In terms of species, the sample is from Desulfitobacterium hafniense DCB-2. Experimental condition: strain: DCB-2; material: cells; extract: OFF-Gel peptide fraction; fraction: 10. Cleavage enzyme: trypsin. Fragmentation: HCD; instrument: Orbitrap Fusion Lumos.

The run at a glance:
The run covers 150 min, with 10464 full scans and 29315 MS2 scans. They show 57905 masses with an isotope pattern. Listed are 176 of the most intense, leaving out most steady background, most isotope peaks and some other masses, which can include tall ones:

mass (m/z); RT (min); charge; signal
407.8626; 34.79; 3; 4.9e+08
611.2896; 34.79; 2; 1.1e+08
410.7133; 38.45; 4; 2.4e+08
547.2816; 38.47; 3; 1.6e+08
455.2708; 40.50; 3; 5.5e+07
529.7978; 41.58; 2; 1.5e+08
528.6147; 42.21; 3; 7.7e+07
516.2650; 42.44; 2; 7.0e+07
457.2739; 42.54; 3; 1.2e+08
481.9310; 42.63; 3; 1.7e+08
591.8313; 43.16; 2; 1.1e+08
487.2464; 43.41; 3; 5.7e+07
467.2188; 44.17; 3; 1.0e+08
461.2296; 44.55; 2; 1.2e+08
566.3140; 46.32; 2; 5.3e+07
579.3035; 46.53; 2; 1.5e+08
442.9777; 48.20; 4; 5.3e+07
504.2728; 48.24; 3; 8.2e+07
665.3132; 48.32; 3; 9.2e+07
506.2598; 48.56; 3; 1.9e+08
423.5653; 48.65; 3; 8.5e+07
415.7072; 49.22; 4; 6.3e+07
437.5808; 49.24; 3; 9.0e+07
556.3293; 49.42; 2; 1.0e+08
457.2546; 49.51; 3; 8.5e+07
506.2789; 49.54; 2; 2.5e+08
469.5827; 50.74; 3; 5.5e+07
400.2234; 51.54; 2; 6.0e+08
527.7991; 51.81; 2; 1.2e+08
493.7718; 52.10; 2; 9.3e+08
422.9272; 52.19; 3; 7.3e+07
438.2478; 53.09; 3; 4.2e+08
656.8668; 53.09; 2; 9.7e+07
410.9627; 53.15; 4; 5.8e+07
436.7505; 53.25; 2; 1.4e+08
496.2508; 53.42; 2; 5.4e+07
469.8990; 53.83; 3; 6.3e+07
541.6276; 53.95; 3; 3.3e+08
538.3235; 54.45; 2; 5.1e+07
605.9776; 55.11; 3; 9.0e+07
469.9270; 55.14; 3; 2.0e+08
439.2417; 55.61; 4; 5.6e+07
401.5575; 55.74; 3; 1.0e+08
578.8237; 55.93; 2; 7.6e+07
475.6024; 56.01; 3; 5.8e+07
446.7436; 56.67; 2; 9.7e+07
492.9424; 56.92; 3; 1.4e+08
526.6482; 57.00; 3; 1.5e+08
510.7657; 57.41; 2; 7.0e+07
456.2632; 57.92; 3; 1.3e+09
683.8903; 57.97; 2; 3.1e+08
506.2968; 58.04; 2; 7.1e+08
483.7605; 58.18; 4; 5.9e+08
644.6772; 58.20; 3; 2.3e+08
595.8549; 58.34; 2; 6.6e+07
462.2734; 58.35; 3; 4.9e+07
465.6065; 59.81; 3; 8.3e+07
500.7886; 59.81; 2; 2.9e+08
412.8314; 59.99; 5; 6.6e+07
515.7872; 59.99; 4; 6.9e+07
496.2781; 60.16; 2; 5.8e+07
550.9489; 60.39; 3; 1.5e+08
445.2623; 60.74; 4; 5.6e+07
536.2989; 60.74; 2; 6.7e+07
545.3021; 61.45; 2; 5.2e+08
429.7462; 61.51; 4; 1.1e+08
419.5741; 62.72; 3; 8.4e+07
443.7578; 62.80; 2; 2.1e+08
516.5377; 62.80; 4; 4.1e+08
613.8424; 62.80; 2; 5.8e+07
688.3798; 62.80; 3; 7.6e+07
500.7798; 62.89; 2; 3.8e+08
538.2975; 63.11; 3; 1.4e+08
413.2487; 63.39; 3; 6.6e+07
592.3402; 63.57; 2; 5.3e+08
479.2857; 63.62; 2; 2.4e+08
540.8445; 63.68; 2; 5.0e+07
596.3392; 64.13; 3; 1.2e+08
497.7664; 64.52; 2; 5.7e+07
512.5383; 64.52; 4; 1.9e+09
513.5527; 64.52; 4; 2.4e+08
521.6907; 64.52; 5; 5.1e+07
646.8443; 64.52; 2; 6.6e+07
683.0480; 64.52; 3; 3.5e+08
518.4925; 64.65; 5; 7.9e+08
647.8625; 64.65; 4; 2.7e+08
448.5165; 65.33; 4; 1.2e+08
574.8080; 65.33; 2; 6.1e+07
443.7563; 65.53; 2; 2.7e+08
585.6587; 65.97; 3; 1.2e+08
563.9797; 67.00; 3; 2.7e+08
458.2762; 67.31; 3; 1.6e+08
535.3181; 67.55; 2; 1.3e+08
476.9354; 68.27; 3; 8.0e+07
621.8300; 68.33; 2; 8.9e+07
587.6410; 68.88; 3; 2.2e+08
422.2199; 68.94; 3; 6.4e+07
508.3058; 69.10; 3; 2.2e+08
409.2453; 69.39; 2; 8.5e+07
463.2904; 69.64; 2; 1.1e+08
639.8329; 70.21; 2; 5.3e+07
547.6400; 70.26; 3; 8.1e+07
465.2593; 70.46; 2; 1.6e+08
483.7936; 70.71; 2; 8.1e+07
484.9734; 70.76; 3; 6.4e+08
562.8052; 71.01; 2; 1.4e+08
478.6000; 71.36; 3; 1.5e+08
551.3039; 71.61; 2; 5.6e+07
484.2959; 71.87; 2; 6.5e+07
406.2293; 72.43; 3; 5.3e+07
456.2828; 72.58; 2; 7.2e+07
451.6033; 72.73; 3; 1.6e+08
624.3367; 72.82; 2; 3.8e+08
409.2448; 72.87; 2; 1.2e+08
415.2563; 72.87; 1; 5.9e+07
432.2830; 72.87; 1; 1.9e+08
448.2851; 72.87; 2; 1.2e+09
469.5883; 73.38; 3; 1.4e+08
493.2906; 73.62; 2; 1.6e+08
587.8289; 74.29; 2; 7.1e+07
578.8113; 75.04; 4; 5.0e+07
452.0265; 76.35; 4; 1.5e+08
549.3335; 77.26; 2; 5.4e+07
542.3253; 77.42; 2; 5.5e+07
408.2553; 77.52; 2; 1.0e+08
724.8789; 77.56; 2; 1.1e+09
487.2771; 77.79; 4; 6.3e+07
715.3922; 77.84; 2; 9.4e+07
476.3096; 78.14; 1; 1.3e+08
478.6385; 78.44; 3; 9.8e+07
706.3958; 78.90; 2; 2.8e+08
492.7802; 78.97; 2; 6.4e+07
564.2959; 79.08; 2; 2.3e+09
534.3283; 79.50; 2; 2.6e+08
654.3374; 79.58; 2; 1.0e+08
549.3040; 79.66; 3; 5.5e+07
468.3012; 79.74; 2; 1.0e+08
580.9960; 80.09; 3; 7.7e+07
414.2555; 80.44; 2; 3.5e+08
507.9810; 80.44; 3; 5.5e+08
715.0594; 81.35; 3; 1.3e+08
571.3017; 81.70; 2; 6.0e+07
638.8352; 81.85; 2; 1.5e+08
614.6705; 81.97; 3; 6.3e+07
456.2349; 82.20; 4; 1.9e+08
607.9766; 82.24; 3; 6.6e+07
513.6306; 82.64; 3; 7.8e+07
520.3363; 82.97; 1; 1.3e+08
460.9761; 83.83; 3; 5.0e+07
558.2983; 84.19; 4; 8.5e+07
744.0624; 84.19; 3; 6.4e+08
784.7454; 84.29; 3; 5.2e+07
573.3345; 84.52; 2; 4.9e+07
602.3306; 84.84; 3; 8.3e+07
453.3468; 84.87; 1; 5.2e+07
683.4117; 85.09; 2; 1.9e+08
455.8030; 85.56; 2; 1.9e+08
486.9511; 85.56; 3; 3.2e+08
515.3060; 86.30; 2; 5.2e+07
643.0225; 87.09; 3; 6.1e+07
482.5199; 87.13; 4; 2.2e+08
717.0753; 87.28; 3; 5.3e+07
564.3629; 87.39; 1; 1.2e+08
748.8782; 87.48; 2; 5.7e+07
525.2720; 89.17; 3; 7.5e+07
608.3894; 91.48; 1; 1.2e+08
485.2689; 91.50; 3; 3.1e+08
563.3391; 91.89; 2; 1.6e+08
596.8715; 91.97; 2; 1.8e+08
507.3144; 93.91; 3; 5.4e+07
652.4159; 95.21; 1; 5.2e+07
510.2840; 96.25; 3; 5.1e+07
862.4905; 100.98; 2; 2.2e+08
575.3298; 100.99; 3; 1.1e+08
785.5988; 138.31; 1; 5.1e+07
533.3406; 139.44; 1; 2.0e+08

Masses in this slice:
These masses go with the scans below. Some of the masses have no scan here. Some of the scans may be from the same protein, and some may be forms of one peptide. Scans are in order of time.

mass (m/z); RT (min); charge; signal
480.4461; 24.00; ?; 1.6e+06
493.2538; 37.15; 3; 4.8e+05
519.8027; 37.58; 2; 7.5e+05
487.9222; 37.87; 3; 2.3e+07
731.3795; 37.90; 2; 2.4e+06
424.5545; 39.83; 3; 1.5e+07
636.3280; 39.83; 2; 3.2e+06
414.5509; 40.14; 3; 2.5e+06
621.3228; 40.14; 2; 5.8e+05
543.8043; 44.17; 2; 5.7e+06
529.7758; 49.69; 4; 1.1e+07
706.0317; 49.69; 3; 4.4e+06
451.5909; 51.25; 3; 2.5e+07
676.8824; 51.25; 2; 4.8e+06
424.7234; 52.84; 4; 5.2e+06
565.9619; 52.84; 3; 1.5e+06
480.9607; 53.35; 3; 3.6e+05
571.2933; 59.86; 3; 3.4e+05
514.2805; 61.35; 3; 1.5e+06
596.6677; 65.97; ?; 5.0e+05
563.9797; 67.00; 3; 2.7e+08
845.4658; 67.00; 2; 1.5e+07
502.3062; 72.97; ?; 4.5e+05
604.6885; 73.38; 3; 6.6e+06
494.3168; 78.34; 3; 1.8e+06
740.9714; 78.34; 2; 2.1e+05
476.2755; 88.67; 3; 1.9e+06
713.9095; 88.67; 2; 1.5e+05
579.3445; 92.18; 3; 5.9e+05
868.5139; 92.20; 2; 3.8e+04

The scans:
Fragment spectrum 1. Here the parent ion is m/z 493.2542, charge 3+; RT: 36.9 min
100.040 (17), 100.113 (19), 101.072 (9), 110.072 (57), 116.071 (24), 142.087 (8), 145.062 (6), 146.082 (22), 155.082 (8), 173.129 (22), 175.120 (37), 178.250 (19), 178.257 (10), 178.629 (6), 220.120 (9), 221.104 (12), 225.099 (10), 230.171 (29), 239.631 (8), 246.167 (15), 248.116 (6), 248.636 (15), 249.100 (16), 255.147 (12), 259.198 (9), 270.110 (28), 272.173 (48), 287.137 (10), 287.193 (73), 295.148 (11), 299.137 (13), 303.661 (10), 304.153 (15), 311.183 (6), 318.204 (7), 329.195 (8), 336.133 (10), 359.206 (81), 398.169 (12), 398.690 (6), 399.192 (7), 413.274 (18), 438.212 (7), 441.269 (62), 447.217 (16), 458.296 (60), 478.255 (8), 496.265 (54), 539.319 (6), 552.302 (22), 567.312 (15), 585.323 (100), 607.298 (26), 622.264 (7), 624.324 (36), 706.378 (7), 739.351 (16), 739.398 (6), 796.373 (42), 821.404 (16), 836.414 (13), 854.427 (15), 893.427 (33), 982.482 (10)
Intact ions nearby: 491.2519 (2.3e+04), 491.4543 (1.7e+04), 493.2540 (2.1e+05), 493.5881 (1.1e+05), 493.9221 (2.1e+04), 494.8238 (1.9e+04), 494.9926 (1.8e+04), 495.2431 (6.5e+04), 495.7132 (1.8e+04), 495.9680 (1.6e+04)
Assignments: no ion series assigned
Possible identities: no peptide assigned

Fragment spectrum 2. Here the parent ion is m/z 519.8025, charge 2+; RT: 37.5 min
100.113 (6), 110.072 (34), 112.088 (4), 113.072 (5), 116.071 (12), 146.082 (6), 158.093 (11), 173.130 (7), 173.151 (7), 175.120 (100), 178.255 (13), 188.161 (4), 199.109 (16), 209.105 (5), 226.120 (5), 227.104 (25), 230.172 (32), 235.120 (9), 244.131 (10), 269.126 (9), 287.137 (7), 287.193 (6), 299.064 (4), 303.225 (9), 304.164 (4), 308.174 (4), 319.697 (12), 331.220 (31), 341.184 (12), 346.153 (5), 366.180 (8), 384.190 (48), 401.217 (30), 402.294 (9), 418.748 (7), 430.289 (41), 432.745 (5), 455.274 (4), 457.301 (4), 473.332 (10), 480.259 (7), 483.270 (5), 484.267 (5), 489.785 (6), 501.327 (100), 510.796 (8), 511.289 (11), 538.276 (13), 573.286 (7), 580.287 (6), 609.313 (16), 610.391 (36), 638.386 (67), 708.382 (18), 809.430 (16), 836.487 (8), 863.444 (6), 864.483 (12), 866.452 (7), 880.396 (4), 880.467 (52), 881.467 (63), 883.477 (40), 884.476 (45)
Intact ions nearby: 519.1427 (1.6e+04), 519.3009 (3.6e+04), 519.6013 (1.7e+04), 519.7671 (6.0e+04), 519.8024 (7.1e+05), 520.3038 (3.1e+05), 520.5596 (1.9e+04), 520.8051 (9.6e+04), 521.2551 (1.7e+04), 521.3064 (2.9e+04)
Assignments:
175.120: y1
304.164: y2
401.217: y3
538.276: y4
609.313: y5
708.382: y6
331.220: b1
430.289: b2
501.327: b3
638.386: b4
319.697: b4^2
864.483: b6
432.745: b6^2
158.093: y1-NH3
287.137: y2-NH3
384.190: y3-NH3
303.225: a1
402.294: a2
473.332: a3
610.391: a4
836.487: a6
510.796: precursor-H2O^2
511.289: precursor-NH3^2
199.109: PE-CO internal
209.105: AH internal
227.104: PE internal
235.120: HP internal
308.174: VAH internal
110.072: imm H
112.088: imm R-NH3
230.172: whole tag
Possible identities: {"(+229.16)-TVAHPER": "99%"}

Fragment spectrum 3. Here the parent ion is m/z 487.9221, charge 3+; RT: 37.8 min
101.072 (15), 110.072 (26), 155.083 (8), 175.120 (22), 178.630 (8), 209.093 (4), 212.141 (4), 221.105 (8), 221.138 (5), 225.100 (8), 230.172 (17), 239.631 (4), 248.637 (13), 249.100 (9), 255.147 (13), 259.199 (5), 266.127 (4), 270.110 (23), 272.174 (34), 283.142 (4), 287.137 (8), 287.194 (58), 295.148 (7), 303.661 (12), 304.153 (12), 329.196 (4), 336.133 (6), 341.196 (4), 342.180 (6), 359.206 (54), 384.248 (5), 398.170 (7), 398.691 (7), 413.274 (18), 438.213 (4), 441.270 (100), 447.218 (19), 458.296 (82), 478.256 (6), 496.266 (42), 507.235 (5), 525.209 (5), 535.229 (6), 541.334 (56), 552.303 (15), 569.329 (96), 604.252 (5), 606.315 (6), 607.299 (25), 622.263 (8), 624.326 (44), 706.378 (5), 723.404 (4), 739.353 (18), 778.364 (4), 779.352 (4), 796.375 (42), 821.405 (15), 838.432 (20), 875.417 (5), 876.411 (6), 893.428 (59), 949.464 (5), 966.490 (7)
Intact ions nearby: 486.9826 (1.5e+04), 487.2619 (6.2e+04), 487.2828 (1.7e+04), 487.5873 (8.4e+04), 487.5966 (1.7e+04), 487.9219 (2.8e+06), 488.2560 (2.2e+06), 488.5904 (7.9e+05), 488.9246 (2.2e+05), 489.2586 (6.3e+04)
Assignments:
175.120: y1
272.174: y2
359.206: y3
496.266: y4
248.637: y4^2
624.326: y5
739.353: y6
796.375: y7
398.691: y7^2
893.428: y8
447.218: y8^2
287.194: b1
384.248: b2
441.270: b3
569.329: b4
723.404: b6
838.432: b7
966.490: b8
255.147: y2-NH3
341.196: y3-H2O
342.180: y3-NH3
478.256: y4-H2O
239.631: y4-H2O^2
606.315: y5-H2O
607.299: y5-NH3
303.661: y5-H2O^2
304.153: y5-NH3^2
778.364: y7-H2O
779.352: y7-NH3
875.417: y8-H2O
876.411: y8-NH3
438.213: y8-H2O^2
552.303: b4-NH3
706.378: b6-NH3
821.405: b7-NH3
949.464: b8-NH3
259.199: a1
413.274: a3
541.334: a4
155.083: PG internal
225.100: HS internal
266.127: QH internal
270.110: PGD internal
283.142: PGQ internal
398.170: QPGD internal
535.229: PGDQH internal
622.263: PGDQHS internal
101.072: imm Q
110.072: imm H
230.172: whole tag
Possible identities: {"(+229.16)-GPGQPGDQHSPR": "99%"}

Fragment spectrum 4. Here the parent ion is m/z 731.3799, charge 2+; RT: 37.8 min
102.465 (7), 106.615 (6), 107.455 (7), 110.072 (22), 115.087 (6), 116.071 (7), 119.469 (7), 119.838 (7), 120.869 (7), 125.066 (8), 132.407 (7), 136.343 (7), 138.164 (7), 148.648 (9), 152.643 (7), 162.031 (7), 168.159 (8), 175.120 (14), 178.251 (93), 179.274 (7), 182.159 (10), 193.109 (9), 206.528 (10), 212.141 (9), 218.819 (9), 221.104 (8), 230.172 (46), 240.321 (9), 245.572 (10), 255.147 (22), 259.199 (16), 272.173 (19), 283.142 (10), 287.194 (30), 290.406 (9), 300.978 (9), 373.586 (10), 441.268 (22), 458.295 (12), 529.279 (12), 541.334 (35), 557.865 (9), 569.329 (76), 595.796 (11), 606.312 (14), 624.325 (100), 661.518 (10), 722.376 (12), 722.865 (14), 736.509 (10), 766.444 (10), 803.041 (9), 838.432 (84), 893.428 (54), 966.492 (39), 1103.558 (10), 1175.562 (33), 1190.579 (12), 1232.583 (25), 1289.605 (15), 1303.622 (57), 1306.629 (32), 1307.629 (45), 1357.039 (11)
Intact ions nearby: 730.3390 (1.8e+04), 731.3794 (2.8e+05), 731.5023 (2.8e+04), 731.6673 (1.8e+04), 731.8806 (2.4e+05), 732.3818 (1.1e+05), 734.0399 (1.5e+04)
The same neutral mass as scan 3, at another charge and at about the same time. The peaks in common include that scan's b3, b4, b7, b8, y1, y2, y5 and y8.
Assignments:
175.120: y1
272.173: y2
624.325: y5
893.428: y8
1175.562: y11
287.194: b1
441.268: b3
569.329: b4
838.432: b7
966.492: b8
1103.558: b9
1190.579: b10
595.796: b10^2
255.147: y2-NH3
606.312: y5-H2O
259.199: a1
541.334: a4
722.376: precursor-H2O^2
722.865: precursor-NH3^2
283.142: PGQ internal
110.072: imm H
230.172: whole tag
Possible identities: {"(+229.16)-GPGQPGDQHSPR": "99%"}

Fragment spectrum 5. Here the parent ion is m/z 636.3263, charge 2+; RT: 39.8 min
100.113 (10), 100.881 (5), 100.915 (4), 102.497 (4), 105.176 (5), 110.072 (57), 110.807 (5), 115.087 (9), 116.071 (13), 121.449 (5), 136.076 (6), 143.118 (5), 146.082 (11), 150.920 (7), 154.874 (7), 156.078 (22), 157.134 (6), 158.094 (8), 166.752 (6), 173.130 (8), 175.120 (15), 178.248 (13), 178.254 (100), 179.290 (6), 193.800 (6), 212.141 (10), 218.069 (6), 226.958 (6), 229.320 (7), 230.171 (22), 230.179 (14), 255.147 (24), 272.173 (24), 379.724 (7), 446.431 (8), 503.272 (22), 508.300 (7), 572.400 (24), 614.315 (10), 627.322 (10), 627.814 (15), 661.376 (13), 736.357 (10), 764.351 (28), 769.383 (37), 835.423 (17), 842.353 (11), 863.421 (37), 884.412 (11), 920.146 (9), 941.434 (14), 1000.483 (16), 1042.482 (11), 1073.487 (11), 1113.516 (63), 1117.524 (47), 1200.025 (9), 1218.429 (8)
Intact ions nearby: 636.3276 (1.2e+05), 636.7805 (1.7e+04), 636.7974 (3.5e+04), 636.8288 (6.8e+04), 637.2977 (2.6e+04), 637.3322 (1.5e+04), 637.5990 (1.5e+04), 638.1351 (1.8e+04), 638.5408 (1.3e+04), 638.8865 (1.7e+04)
Assignments:
175.120: y1
272.173: y2
508.300: y4
769.383: y6
884.412: y7
941.434: y8
503.272: b3
764.351: b5
863.421: b6
1000.483: b7
158.094: y1-NH3
255.147: y2-NH3
736.357: a5
835.423: a6
627.322: precursor-H2O^2
627.814: precursor-NH3^2
110.072: imm H
230.171: whole tag
Possible identities: {"(+229.16)-TGDC(+57.02)TVHPR": "99%"}

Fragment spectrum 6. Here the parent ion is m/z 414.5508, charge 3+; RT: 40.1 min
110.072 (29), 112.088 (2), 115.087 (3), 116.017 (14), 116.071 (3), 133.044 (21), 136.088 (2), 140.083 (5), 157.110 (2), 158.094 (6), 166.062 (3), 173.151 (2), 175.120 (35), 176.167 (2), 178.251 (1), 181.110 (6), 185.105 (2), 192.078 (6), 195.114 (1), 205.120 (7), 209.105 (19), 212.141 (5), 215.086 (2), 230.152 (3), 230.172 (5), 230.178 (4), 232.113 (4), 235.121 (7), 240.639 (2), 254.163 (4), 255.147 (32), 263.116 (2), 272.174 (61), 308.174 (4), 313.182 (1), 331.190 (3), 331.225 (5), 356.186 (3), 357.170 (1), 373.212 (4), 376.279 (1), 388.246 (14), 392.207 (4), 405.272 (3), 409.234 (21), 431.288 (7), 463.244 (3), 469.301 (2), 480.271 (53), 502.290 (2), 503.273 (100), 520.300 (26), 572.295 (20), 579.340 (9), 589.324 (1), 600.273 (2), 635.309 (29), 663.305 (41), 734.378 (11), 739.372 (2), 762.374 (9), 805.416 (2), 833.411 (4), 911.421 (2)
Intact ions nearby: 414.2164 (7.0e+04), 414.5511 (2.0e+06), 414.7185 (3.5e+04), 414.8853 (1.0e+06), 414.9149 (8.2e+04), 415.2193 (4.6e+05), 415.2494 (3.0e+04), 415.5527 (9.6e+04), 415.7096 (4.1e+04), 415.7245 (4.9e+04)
Assignments:
175.120: y1
272.174: y2
409.234: y3
205.120: y3^2
480.271: y4
240.639: y4^2
579.340: y5
739.372: y6
911.421: y8
388.246: b2
503.273: b3
663.305: b4
762.374: b5
833.411: b6
157.110: y1-H2O
158.094: y1-NH3
254.163: y2-H2O
255.147: y2-NH3
392.207: y3-NH3
463.244: y4-NH3
635.309: a4
734.378: a5
805.416: a6
181.110: AH-CO internal
209.105: AH internal
235.121: HP internal
308.174: VAH internal
110.072: imm H
112.088: imm R-NH3
133.044: imm C(cam)
230.172: whole tag
Possible identities: {"(+229.16)-TGDC(+57.02)VAHPR": "99%"}

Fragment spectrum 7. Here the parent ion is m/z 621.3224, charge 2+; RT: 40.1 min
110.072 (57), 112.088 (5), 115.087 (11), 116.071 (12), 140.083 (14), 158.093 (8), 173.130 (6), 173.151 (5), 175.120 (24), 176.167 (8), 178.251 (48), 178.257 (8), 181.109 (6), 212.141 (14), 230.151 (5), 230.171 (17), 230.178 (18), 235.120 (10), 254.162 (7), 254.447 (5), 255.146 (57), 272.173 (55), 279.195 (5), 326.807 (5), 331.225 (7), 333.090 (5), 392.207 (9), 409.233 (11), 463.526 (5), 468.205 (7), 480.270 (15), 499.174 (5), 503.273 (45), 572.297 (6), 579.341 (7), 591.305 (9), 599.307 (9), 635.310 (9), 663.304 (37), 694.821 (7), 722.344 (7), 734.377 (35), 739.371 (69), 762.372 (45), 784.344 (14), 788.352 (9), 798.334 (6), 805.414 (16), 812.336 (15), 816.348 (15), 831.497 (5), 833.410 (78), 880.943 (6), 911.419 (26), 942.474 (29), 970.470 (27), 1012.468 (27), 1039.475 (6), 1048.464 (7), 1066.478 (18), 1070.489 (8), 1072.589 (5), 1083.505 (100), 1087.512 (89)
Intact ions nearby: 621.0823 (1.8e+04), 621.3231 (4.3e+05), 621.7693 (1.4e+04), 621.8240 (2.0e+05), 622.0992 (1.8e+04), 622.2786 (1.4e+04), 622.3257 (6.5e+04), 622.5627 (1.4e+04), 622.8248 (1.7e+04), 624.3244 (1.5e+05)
The same neutral mass as scan 6, at another charge and at about the same time. Recurring here: that scan's b6, y1, y2, y3, y4, y5, y6 and y8.
Assignments:
175.120: y1
272.173: y2
409.233: y3
480.270: y4
579.341: y5
739.371: y6
911.419: y8
331.225: b1
503.273: b3
663.304: b4
762.372: b5
833.410: b6
970.470: b7
158.093: y1-NH3
254.162: y2-H2O
255.146: y2-NH3
392.207: y3-NH3
722.344: y6-NH3
635.310: a4
734.377: a5
805.414: a6
942.474: a7
235.120: HP internal
333.090: GDC(+57.02) internal
468.205: C(+57.02)VAH internal
110.072: imm H
112.088: imm R-NH3
230.171: whole tag
Possible identities: {"(+229.16)-TGDC(+57.02)VAHPR": "99%"}

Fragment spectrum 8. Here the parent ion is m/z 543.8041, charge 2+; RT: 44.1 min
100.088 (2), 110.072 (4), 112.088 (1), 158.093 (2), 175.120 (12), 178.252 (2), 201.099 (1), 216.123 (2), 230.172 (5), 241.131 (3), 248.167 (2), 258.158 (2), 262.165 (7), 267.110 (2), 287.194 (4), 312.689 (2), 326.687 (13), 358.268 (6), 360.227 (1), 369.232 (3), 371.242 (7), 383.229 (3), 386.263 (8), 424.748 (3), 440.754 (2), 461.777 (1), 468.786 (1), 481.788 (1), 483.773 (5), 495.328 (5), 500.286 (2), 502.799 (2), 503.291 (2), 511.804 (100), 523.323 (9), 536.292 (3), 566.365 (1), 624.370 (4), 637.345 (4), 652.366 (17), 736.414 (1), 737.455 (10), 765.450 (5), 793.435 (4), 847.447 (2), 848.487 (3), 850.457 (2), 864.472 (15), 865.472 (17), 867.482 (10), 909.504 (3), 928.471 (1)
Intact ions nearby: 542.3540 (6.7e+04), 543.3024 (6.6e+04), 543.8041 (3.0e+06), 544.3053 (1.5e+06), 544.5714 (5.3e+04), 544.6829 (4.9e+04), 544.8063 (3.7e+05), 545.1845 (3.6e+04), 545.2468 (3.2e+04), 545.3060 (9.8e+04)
Assignments:
175.120: y1
287.194: b1
386.263: b2
523.323: b3
652.366: b4
326.687: b4^2
765.450: b5
383.229: b5^2
158.093: y1-NH3
258.158: y2-CH4SO
371.242: y3-CH4SO
500.286: y4-CH4SO
637.345: y5-CH4SO
736.414: y6-CH4SO
848.487: b6-CH4SO
358.268: a2
495.328: a3
624.370: a4
737.455: a5
511.804: precursor-CH4SO^2
110.072: imm H
112.088: imm R-NH3
230.172: whole tag
Possible identities: {"(+229.16)-GVHEIM(+15.99)R": "99%"}

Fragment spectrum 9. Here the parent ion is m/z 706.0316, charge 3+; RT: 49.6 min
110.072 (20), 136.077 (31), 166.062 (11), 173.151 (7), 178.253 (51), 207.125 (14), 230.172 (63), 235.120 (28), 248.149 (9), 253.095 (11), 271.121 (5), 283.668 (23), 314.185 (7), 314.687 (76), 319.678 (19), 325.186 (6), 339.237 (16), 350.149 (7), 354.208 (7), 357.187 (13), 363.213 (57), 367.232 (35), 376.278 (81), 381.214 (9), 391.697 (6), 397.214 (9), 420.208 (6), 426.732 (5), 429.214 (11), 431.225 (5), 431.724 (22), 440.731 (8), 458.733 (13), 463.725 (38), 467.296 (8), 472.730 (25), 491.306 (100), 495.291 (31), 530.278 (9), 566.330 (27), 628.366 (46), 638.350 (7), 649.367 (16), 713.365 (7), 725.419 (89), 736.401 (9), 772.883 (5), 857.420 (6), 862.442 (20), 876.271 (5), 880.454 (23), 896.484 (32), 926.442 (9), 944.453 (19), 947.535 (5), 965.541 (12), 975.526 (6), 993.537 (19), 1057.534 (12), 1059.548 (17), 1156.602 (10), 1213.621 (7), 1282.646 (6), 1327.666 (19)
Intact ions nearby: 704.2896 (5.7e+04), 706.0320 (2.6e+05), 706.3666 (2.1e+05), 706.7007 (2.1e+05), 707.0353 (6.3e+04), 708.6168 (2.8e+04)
Assignments:
376.278: y1
491.306: y2
628.366: y3
314.687: y3^2
725.419: y4
363.213: y4^2
896.484: y6
1059.548: y7
530.278: y7^2
367.232: b1
495.291: b2
248.149: b2^2
566.330: b3
283.668: b3^2
713.365: b4
357.187: b4^2
857.420: b6
429.214: b6^2
944.453: b7
472.730: b7^2
1057.534: b8
354.208: y4-H2O^2
649.367: b4-CH4SO
736.401: b5-CH4SO
391.697: b5-H2O^2
420.208: b6-H2O^2
880.454: b7-CH4SO
926.442: b7-H2O
463.725: b7-H2O^2
993.537: b8-CH4SO
1156.602: b9-CH4SO
1213.621: b10-CH4SO
1327.666: b11-CH4SO
339.237: a1
467.296: a2
207.125: PH-CO internal
235.120: PH internal
253.095: HD internal
350.149: PHD internal
110.072: imm H
136.077: imm Y
230.172: whole tag
Possible identities: {"(+229.16)-HQAM(+15.99)SGSLYGNPHDK(+229.16)": "99%"}

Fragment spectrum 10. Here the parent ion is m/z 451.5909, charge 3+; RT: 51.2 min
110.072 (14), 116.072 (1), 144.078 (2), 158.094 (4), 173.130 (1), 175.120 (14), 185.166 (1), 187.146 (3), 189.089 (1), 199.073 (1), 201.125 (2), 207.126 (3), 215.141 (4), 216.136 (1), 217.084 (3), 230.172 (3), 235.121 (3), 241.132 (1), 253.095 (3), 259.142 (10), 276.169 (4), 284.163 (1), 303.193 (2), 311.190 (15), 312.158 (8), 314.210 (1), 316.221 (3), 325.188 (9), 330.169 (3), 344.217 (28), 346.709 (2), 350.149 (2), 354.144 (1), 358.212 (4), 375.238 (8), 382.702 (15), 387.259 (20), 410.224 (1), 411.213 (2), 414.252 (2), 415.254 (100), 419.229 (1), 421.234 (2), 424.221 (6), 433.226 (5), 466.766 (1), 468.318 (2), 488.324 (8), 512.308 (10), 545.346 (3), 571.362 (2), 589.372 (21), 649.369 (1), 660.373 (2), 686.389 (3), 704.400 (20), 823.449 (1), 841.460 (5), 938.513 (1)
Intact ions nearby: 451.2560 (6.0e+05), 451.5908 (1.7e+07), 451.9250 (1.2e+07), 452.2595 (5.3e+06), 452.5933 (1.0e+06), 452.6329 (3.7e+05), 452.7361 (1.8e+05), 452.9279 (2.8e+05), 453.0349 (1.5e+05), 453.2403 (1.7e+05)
Assignments:
175.120: y1
276.169: y2
375.238: y3
488.324: y4
589.372: y5
704.400: y6
841.460: y7
421.234: y7^2
938.513: y8
344.217: b1
415.254: b2
512.308: b3
649.369: b4
325.188: b4^2
382.702: b5^2
433.226: b6^2
158.094: y1-NH3
259.142: y2-NH3
358.212: y3-NH3
571.362: y5-H2O
686.389: y6-H2O
823.449: y7-H2O
424.221: b6-H2O^2
316.221: a1
387.259: a2
173.130: VT-CO internal
187.146: TL-CO internal
189.089: DT-CO internal
199.073: DT-H2O internal
201.125: VT internal
207.126: PH-CO internal
215.141: TL internal
217.084: DT internal
235.121: PH internal
253.095: HD internal
312.158: DTL-H2O internal
314.210: TLV internal
330.169: DTL internal
350.149: PHD internal
354.144: HDT internal
110.072: imm H
230.172: whole tag
Possible identities: {"(+229.16)-NAPHDTLVTR": "99%"}

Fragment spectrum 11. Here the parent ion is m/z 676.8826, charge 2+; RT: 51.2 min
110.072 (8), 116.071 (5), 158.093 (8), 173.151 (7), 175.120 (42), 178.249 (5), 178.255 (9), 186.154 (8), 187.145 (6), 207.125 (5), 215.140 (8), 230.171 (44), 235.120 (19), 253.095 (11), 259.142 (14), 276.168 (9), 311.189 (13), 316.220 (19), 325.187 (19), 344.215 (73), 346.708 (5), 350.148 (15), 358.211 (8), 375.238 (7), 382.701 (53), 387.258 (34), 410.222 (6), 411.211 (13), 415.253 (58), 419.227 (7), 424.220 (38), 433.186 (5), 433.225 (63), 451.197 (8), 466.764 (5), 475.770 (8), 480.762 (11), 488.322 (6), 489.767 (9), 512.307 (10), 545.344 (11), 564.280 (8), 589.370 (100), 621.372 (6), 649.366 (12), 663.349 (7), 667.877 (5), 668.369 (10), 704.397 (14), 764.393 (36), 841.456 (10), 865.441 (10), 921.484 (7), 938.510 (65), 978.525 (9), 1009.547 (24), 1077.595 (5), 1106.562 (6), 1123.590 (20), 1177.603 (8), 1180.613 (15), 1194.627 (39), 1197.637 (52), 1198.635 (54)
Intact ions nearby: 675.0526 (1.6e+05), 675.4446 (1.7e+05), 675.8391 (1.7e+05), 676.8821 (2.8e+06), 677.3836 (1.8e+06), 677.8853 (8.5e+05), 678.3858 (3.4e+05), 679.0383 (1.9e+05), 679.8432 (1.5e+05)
The same neutral mass as scan 10, in a different charge state and at about the same time. Recurring here: that scan's y1, y2, y3, y4, y5, y6, y7 and y8.
Assignments:
175.120: y1
276.168: y2
375.238: y3
488.322: y4
589.370: y5
704.397: y6
841.456: y7
938.510: y8
1009.547: y9
344.215: b1
415.253: b2
512.307: b3
649.366: b4
764.393: b5
382.701: b5^2
865.441: b6
433.225: b6^2
978.525: b7
489.767: b7^2
1077.595: b8
158.093: y1-NH3
259.142: y2-NH3
358.211: y3-NH3
921.484: y8-NH3
424.220: b6-H2O^2
480.762: b7-H2O^2
316.220: a1
387.258: a2
621.372: a4
667.877: precursor-H2O^2
668.369: precursor-NH3^2
187.145: TL-CO internal
207.125: PH-CO internal
215.140: TL internal
235.120: PH internal
253.095: HD internal
350.148: PHD internal
451.197: PHDT internal
564.280: PHDTL internal
663.349: PHDTLV internal
110.072: imm H
230.171: whole tag
Possible identities: {"(+229.16)-NAPHDTLVTR": "99%"}

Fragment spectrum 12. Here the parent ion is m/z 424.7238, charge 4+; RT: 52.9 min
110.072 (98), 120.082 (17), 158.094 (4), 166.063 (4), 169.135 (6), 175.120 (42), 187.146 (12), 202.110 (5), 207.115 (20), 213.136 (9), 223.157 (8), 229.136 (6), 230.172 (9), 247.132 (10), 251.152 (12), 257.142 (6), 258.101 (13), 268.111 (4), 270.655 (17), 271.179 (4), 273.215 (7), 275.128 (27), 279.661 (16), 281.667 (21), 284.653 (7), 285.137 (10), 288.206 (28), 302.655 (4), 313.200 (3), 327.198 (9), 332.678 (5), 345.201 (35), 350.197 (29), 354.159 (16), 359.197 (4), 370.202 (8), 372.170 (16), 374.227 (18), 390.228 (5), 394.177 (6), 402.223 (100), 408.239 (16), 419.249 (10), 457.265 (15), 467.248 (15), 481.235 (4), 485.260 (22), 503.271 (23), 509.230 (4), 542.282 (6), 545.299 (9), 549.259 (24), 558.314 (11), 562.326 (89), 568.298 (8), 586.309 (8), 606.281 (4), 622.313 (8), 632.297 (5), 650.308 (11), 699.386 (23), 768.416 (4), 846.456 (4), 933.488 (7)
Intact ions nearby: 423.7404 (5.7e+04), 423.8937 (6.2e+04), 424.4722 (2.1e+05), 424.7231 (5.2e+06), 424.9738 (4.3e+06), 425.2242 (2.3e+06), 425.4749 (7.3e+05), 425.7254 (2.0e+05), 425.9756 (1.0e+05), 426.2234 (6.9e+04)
Assignments:
175.120: y1
288.206: y2
213.136: y3^2
562.326: y4
281.667: y4^2
699.386: y5
350.197: y5^2
846.456: y6
933.488: y7
467.248: y7^2
345.201: b1
402.223: b2
549.259: b3
650.308: b4
158.094: y1-NH3
271.179: y2-NH3
408.239: y3-NH3
545.299: y4-NH3
485.260: b3-CH4SO
586.309: b4-CH4SO
632.297: b4-H2O
374.227: a2
622.313: a4
223.157: HL-CO internal
247.132: HH-CO internal
251.152: HL internal
257.142: FH-CO internal
275.128: HH internal
285.137: FH internal
354.159: SFH-H2O internal
372.170: SFH internal
509.230: SFHH internal
110.072: imm H
120.082: imm F
230.172: whole tag
Possible identities: {"(+229.16)-DGM(+15.99)TLSFHHHLR": "99%"}

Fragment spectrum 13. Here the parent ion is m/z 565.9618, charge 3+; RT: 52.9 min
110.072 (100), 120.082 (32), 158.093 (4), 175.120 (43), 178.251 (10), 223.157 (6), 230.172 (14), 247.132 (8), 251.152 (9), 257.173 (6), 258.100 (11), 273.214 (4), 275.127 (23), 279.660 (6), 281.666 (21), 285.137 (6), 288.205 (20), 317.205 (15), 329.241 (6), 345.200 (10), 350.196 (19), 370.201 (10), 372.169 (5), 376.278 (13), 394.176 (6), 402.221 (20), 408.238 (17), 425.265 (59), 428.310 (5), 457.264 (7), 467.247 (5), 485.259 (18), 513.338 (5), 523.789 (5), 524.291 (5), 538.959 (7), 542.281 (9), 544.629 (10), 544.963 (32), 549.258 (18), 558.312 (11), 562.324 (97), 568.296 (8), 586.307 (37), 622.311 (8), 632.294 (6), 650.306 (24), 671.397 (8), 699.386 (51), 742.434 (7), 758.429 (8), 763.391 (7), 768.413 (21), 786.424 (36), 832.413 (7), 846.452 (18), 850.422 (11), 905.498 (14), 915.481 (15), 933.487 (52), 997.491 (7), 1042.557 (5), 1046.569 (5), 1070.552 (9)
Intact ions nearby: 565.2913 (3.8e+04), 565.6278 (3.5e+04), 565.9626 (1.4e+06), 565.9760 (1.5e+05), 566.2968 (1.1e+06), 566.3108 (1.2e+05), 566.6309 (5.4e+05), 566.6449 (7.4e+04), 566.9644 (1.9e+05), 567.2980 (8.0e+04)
The same neutral mass as scan 12, at another charge and at about the same time. Recurring here: scan 12's y2, y4, y4^2, y5, y5^2, y6, y7 and y7^2.
Assignments:
175.120: y1
288.205: y2
425.265: y3
562.324: y4
281.666: y4^2
699.386: y5
350.196: y5^2
846.452: y6
933.487: y7
467.247: y7^2
1046.569: y8
523.789: y8^2
345.200: b1
402.221: b2
549.258: b3
650.306: b4
763.391: b5
850.422: b6
997.491: b7
158.093: y1-NH3
408.238: y3-NH3
915.481: y7-H2O
485.259: b3-CH4SO
586.307: b4-CH4SO
632.294: b4-H2O
786.424: b6-CH4SO
832.413: b6-H2O
1070.552: b8-CH4SO
317.205: a1
622.311: a4
544.629: precursor-CH4SO^3
223.157: HL-CO internal
247.132: HH-CO internal
251.152: HL internal
275.127: HH internal
285.137: FH internal
372.169: SFH internal
110.072: imm H
120.082: imm F
230.172: whole tag
524.291: y8^2 13C
Possible identities: {"(+229.16)-DGM(+15.99)TLSFHHHLR": "99%"}

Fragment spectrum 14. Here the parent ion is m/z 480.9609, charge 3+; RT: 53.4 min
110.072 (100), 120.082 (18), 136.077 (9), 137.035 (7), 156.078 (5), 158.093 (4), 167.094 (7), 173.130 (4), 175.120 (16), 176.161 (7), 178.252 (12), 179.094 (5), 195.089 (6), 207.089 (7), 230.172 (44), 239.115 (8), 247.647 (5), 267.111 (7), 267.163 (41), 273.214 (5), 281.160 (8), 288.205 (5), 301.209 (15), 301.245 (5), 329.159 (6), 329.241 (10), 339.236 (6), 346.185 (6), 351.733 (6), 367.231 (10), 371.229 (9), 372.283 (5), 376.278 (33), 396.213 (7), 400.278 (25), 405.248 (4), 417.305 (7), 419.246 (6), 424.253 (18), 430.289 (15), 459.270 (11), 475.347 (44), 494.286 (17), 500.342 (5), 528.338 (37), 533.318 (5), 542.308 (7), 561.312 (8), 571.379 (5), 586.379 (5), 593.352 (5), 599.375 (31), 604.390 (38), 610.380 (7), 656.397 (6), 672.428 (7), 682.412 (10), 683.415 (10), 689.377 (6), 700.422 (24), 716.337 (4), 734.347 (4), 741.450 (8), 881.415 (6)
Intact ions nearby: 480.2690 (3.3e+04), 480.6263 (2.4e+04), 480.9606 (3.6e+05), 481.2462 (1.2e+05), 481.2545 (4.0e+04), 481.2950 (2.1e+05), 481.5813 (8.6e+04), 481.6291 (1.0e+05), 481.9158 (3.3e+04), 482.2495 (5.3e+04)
Assignments:
376.278: y1
475.347: y2
604.390: y3
741.450: y4
371.229: y4^2
301.209: b1
400.278: b2
528.338: b3
599.375: b4
700.422: b5
419.246: b6^2
586.379: y3-H2O
682.412: b5-H2O
273.214: a1
372.283: a2
500.342: a3
571.379: a4
672.428: a5
239.115: TH internal
267.111: HE internal
110.072: imm H
230.172: whole tag
Possible identities: {"(+229.16)-AVQATHEVK(+229.16)": "99%"}

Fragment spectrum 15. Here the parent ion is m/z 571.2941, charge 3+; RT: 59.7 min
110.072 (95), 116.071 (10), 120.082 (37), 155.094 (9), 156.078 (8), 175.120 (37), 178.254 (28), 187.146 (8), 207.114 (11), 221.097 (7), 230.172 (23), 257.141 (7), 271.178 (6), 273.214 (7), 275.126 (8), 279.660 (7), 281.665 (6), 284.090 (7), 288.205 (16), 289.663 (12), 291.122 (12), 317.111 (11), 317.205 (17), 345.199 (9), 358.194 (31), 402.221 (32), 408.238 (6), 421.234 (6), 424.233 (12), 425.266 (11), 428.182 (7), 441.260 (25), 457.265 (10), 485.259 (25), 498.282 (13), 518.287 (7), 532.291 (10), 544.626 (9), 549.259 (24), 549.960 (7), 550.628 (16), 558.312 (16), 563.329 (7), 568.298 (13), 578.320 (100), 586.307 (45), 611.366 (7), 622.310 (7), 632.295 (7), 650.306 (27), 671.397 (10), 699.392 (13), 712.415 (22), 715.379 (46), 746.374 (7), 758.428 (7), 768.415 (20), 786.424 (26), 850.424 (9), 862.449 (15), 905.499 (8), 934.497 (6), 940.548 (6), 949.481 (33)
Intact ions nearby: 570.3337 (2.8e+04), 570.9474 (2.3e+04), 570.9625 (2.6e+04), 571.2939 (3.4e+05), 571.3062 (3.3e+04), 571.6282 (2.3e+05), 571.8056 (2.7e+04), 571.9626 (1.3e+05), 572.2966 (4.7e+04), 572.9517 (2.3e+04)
Assignments:
175.120: y1
288.205: y2
441.260: y3
578.320: y4
289.663: y4^2
715.379: y5
358.194: y5^2
862.449: y6
949.481: y7
345.199: b1
402.221: b2
549.259: b3
650.306: b4
850.424: b6
271.178: y2-NH3
424.233: y3-NH3
485.259: b3-CH4SO
586.307: b4-CH4SO
632.295: b4-H2O
699.392: b5-CH4SO
786.424: b6-CH4SO
317.205: a1
622.310: a4
549.960: precursor-CH4SO^3
275.126: HH internal
291.122: HH(+15.99) internal
428.182: HHH(+15.99) internal
110.072: imm H
120.082: imm F
230.172: whole tag
Possible identities: {"(+229.16)-DGM(+15.99)TLSFHHH(+15.99)LR": "45%", "(+229.16)-DGM(+15.99)TLSFHH(+15.99)HLR": "30%"}
The site of the modification is ambiguous.

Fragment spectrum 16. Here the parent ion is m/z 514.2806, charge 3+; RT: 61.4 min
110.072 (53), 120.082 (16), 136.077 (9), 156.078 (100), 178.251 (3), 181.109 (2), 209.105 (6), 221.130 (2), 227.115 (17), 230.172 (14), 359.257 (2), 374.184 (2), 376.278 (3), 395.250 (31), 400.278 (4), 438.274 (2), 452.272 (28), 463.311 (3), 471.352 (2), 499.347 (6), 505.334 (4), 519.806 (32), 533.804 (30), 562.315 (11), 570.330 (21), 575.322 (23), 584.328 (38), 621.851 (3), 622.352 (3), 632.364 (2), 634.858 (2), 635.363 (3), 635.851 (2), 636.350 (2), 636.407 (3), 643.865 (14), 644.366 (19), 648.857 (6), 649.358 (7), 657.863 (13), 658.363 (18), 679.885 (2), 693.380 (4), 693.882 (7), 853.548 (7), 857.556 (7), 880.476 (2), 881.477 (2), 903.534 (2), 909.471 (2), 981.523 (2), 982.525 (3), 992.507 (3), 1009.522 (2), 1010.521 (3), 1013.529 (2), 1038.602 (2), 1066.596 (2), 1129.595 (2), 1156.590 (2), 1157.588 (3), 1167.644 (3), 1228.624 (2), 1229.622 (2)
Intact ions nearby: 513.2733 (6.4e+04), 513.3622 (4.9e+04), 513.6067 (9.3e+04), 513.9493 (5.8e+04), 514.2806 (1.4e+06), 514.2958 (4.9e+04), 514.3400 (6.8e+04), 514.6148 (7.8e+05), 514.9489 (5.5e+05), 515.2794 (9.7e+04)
Assignments:
156.078: y1
227.115: y2
374.184: y3
395.250: b3^2
903.534: b4
452.272: b4^2
1066.596: b5
533.804: b5^2
1167.644: b6
584.328: b6^2
657.863: b7^2
693.380: b8^2
209.105: y2-H2O
575.322: b6-H2O^2
648.857: b7-H2O^2
1038.602: a5
110.072: imm H
120.082: imm F
136.077: imm Y
230.172: whole tag
649.358: b7-H2O^2 13C
658.363: b7^2 13C
Possible identities: {"(+229.16)-SK(+229.16)DNYTFAH": "98%"}

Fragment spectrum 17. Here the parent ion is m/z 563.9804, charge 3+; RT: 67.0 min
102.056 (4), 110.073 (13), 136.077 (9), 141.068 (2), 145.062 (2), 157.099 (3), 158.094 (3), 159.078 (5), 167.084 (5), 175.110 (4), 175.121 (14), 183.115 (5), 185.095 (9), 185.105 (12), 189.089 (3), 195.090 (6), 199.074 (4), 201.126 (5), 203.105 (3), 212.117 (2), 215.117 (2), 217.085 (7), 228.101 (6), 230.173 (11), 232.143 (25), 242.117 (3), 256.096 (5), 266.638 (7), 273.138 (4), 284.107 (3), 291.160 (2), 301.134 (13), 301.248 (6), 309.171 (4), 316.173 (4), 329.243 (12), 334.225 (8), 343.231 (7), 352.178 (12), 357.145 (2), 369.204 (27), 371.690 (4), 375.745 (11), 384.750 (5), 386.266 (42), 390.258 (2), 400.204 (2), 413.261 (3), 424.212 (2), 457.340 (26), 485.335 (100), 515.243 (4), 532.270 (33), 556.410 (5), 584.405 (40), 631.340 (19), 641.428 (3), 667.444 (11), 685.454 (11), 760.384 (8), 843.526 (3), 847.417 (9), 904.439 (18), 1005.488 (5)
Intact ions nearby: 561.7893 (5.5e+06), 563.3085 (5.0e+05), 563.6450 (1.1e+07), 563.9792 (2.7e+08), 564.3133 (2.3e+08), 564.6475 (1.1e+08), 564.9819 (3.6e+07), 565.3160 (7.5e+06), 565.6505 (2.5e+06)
Assignments:
175.121: y1
232.143: y2
369.204: y3
185.105: y3^2
532.270: y4
266.638: y4^2
631.340: y5
316.173: y5^2
760.384: y6
847.417: y7
424.212: y7^2
904.439: y8
1005.488: y9
329.243: b1
386.266: b2
485.335: b3
584.405: b4
685.454: b5
843.526: b7
158.094: y1-NH3
215.117: y2-NH3
352.178: y3-NH3
515.243: y4-NH3
371.690: y6-H2O^2
667.444: b5-H2O
301.248: a1
457.340: a3
556.410: a4
141.068: TG-H2O internal
145.062: GS internal
157.099: GV internal
159.078: TG internal
175.110: TT-CO internal
183.115: VT-H2O internal
185.095: TT-H2O internal
189.089: SE-CO internal
195.090: HG internal
199.074: SE-H2O internal
201.126: VT internal
203.105: TT internal
217.085: SE internal
273.138: YH-CO internal
301.134: YH internal
400.204: VYH internal
102.056: imm E
110.073: imm H
136.077: imm Y
230.173: whole tag
Possible identities: {"(+229.16)-VGVVTTGSEVYHGR": "99%"}

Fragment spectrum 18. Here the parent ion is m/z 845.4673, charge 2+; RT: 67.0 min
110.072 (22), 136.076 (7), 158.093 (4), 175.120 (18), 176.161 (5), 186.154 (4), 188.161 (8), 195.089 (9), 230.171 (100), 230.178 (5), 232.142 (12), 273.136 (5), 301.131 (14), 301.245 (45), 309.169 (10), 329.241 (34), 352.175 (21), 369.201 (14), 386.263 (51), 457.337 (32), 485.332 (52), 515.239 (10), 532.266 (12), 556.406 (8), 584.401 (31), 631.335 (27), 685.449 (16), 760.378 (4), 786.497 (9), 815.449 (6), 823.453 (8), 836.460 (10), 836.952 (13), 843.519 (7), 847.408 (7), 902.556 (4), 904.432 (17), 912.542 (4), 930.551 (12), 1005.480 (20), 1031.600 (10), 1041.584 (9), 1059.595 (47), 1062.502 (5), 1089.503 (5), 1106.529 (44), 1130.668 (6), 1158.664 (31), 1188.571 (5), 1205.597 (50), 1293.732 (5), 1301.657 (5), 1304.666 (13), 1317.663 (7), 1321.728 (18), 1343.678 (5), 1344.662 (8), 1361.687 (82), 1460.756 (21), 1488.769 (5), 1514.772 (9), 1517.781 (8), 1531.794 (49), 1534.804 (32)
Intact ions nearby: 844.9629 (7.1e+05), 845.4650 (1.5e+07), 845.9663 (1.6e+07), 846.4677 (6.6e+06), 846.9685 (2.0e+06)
Same neutral mass as scan 17, at another charge and at about the same time. Recurring here: that scan's y2, y3, y4, y5, y6, y7, y8 and y9.
Assignments:
175.120: y1
232.142: y2
369.201: y3
532.266: y4
631.335: y5
760.378: y6
847.408: y7
904.432: y8
1005.480: y9
1106.529: y10
1205.597: y11
1304.666: y12
1361.687: y13
329.241: b1
386.263: b2
485.332: b3
584.401: b4
685.449: b5
786.497: b6
843.519: b7
930.551: b8
1059.595: b9
1158.664: b10
1321.728: b11
158.093: y1-NH3
352.175: y3-NH3
515.239: y4-NH3
1089.503: y10-NH3
1188.571: y11-NH3
1343.678: y13-H2O
1344.662: y13-NH3
912.542: b8-H2O
1041.584: b9-H2O
301.245: a1
457.337: a3
556.406: a4
902.556: a8
1031.600: a9
1130.668: a10
1293.732: a11
836.460: precursor-H2O^2
836.952: precursor-NH3^2
195.089: HG internal
273.136: YH-CO internal
301.131: YH internal
110.072: imm H
136.076: imm Y
230.171: whole tag
Possible identities: {"(+229.16)-VGVVTTGSEVYHGR": "99%"}

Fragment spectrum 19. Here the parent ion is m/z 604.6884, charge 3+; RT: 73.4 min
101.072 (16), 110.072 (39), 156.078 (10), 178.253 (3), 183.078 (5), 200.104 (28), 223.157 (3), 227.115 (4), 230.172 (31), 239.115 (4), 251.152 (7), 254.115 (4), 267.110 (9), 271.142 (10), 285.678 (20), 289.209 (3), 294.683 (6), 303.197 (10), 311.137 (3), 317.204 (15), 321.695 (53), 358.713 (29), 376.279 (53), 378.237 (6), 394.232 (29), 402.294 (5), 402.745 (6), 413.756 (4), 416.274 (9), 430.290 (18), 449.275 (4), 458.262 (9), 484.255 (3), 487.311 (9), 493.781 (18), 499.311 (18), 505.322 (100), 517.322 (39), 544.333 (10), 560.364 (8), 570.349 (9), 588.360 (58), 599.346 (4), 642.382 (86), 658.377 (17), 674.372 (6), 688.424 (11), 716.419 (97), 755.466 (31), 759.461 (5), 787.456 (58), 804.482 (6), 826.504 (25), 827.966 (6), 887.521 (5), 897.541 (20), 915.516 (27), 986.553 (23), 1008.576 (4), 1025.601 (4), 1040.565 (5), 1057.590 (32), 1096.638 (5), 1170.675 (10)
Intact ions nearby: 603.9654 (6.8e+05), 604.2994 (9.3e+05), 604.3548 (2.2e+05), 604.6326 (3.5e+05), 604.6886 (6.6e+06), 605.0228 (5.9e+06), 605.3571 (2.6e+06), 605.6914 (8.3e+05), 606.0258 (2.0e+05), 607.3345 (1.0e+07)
Assignments:
376.279: y1
505.322: y2
642.382: y3
321.695: y3^2
755.466: y4
378.237: y4^2
826.504: y5
413.756: y5^2
897.541: y6
449.275: y6^2
1025.601: y7
1096.638: y8
317.204: b1
430.290: b2
517.322: b3
588.360: b4
716.419: b5
787.456: b6
915.516: b7
986.553: b8
1057.590: b9
1170.675: b10
487.311: y2-H2O
1008.576: y7-NH3
499.311: b3-H2O
570.349: b4-H2O
1040.565: b9-NH3
289.209: a1
402.294: a2
560.364: a4
688.424: a5
759.461: a6
887.521: a7
200.104: AQ internal
223.157: LH-CO internal
239.115: HE-CO internal
251.152: LH internal
267.110: HE internal
271.142: AQA internal
101.072: imm Q
110.072: imm H
230.172: whole tag
Possible identities: {"(+229.16)-SISAQAQAALHEK(+229.16)": "99%"}

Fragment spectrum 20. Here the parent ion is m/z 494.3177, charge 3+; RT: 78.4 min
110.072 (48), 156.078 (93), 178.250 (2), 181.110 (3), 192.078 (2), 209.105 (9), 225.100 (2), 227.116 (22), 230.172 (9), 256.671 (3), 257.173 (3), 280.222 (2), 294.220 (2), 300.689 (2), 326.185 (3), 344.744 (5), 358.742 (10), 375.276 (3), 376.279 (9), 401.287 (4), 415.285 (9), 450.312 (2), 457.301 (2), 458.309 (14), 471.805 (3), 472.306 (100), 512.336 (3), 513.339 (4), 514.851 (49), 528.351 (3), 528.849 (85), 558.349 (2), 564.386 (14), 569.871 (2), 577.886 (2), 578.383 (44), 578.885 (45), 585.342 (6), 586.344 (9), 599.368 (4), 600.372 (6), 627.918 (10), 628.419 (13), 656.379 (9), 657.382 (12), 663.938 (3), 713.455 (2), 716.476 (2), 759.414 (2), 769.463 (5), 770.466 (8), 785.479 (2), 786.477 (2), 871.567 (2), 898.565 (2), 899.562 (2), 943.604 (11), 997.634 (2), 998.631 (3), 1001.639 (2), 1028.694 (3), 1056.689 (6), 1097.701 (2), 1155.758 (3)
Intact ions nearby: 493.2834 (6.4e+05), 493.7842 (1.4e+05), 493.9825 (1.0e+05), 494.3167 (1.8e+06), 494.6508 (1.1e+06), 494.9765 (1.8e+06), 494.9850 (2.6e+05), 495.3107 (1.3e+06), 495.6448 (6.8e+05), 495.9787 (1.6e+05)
Assignments:
156.078: y1
227.116: y2
326.185: y3
294.220: b1^2
716.476: b2
358.742: b2^2
415.285: b3^2
943.604: b4
472.306: b4^2
1056.689: b5
528.849: b5^2
1155.758: b6
578.383: b6^2
627.918: b7^2
209.105: y2-H2O
569.871: b6-NH3^2
1028.694: a5
110.072: imm H
230.172: whole tag
578.885: b6^2 13C
628.419: b7^2 13C
Possible identities: {"(+229.16)-K(+229.16)ELNLVVAH": "99%"}

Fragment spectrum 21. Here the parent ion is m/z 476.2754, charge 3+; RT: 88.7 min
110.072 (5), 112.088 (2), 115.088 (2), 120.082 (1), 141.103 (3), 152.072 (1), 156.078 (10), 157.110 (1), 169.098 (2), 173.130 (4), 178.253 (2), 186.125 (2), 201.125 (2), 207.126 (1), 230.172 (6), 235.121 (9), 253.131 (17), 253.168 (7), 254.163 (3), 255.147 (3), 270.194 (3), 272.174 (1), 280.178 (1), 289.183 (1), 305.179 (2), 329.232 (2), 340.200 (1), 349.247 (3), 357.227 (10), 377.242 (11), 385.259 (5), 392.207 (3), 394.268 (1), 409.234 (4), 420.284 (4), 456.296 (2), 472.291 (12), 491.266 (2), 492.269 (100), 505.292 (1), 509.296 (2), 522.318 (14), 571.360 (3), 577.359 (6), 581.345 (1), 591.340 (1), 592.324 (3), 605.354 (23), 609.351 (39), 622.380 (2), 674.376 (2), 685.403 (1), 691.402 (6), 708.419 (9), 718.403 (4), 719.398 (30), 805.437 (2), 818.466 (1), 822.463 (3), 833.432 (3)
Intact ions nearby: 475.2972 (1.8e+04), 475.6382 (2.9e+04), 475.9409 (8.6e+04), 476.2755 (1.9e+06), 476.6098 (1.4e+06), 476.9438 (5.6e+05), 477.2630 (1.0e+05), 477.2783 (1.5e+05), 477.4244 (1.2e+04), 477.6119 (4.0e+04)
Assignments:
156.078: y1
253.131: y2
409.234: y3
522.318: y4
609.351: y5
305.179: y5^2
708.419: y6
822.463: y7
377.242: b1
492.269: b2
605.354: b3
719.398: b4
818.466: b5
235.121: y2-H2O
392.207: y3-NH3
505.292: y4-NH3
591.340: y5-H2O
592.324: y5-NH3
805.437: y7-NH3
349.247: a1
577.359: a3
691.402: a4
173.130: SL-CO internal
201.125: SL internal
254.163: RP internal
270.194: LR internal
357.227: SLR internal
456.296: VSLR internal
110.072: imm H
112.088: imm R-NH3
120.082: imm F
230.172: whole tag
Possible identities: {"(+229.16)-FDINVSLRPH": "99%"}

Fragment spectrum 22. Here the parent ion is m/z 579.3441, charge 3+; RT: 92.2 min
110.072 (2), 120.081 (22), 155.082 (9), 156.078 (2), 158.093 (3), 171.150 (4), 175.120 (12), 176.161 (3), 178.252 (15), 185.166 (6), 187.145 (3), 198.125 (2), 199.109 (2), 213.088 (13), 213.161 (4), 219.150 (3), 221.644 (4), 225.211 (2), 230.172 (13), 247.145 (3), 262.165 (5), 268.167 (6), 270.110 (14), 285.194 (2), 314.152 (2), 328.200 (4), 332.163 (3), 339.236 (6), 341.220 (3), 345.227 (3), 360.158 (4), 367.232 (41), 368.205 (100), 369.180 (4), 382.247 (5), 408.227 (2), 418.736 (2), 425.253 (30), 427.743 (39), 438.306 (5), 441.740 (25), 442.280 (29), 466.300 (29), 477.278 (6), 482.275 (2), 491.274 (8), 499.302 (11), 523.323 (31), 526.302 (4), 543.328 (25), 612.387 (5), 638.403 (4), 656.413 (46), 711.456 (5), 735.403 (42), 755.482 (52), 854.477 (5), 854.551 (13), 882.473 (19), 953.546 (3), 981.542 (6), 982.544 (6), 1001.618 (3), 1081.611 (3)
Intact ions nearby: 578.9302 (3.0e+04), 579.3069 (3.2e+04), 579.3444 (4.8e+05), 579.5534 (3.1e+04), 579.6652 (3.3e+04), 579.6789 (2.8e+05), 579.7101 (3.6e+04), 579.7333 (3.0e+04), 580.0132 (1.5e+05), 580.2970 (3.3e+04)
Assignments:
175.120: y1
345.227: y3
442.280: y4
221.644: y4^2
543.328: y5
656.413: y6
755.482: y7
854.551: y8
1001.618: y9
367.232: b1
466.300: b2
523.323: b3
262.165: b3^2
735.403: b5
368.205: b5^2
882.473: b6
441.740: b6^2
981.542: b7
491.274: b7^2
158.093: y1-NH3
328.200: y3-NH3
425.253: y4-NH3
526.302: y5-NH3
638.403: y6-H2O
339.236: a1
438.306: a2
854.477: a6
953.546: a7
155.082: GP internal
185.166: VI-CO internal
199.109: TP internal
213.088: PD internal
213.161: VI internal
219.150: FV-CO internal
247.145: FV internal
268.167: PGI internal
270.110: GPD internal
360.158: PDF internal
369.180: VGPD internal
110.072: imm H
120.081: imm F
230.172: whole tag
982.544: b7 13C
Possible identities: {"(+229.16)-HVGPDFVVITPGIR": "99%"}

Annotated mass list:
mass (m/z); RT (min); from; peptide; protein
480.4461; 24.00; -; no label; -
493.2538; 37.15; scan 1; no label; -
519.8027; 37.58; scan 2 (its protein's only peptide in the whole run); (+229.16)-TVAHPER; Uroporphyrinogen decarboxylase (URO-D) domain-containing protein (B8FQI1) (rests on one peptide)
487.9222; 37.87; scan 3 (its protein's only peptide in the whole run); (+229.16)-GPGQPGDQHSPR; Uncharacterized protein (B8FYH7) (rests on one peptide)
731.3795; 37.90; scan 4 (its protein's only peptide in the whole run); (+229.16)-GPGQPGDQHSPR; Uncharacterized protein (B8FYH7) (rests on one peptide)
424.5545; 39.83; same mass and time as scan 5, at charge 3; (+229.16)-TGDC(+57.02)TVHPR; Reductive dehalogenase (B8FVZ1)
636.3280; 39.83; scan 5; (+229.16)-TGDC(+57.02)TVHPR; Reductive dehalogenase (B8FVZ1)
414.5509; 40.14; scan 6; (+229.16)-TGDC(+57.02)VAHPR; a variant or close relative of Reductive dehalogenase (B8FVZ1)
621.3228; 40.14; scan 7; (+229.16)-TGDC(+57.02)VAHPR; a variant or close relative of Reductive dehalogenase (B8FVZ1)
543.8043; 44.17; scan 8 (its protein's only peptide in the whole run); (+229.16)-GVHEIM(+15.99)R; Uncharacterized protein (B8FYG5) (rests on one peptide)
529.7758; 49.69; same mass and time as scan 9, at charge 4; (+229.16)-HQAM(+15.99)SGSLYGNPHDK(+229.16); Citrate lyase alpha chain (B8FTX1)
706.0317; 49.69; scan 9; (+229.16)-HQAM(+15.99)SGSLYGNPHDK(+229.16); Citrate lyase alpha chain (B8FTX1)
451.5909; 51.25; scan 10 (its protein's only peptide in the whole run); (+229.16)-NAPHDTLVTR; gcvPB (rests on one peptide)
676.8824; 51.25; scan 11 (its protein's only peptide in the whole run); (+229.16)-NAPHDTLVTR; gcvPB (rests on one peptide)
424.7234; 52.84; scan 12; (+229.16)-DGM(+15.99)TLSFHHHLR; Citrate lyase alpha chain (B8FTX1)
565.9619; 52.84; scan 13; (+229.16)-DGM(+15.99)TLSFHHHLR; Citrate lyase alpha chain (B8FTX1)
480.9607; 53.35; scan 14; (+229.16)-AVQATHEVK(+229.16); pyrF
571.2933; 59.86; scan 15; (+229.16)-DGM(+15.99)TLSFHHH(+15.99)LR (only a guess); Citrate lyase alpha chain (B8FTX1), if the peptide is right
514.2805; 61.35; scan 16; (+229.16)-SK(+229.16)DNYTFAH; Metal dependent phosphohydrolase (B8G020)
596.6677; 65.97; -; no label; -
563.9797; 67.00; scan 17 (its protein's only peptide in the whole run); (+229.16)-VGVVTTGSEVYHGR; Molybdopterin molybdenumtransferase (B8FWH4) (rests on one peptide)
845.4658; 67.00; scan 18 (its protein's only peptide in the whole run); (+229.16)-VGVVTTGSEVYHGR; Molybdopterin molybdenumtransferase (B8FWH4) (rests on one peptide)
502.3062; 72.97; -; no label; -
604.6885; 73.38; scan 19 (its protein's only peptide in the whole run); (+229.16)-SISAQAQAALHEK(+229.16); Binding-protein-dependent transport systems inner membrane component (B8FZY2) (rests on one peptide)
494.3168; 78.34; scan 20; (+229.16)-K(+229.16)ELNLVVAH; Metal dependent phosphohydrolase (B8G020)
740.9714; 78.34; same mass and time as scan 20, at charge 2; (+229.16)-K(+229.16)ELNLVVAH; Metal dependent phosphohydrolase (B8G020)
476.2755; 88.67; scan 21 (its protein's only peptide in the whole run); (+229.16)-FDINVSLRPH; gatB (rests on one peptide)
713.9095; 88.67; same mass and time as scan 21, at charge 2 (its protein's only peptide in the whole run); (+229.16)-FDINVSLRPH; gatB (rests on one peptide)
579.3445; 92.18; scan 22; (+229.16)-HVGPDFVVITPGIR; pyrF
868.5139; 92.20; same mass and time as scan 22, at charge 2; (+229.16)-HVGPDFVVITPGIR; pyrF

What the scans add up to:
- Scans 5, 6 and 7: 2 peptides of Reductive dehalogenase (Dhaf_0713, B8FVZ1) or of its close relatives.
- Scans 9, 12 and 13: 2 peptides of Citrate lyase alpha chain (Dhaf_4206, B8FTX1). These scans cover residues 68-79 and 351-365 of its 518 residues. Scan 15 may belong here too.
- Scans 14 and 22: 2 peptides of Orotidine 5'-phosphate decarboxylase (pyrF, B8FT07). These scans cover residues 107-115 and 182-195 of its 242 residues.
- Scans 16 and 20: 2 peptides of Metal dependent phosphohydrolase (Dhaf_3058, B8G020). These scans cover residues 122-130 and 203-211 of its 352 residues.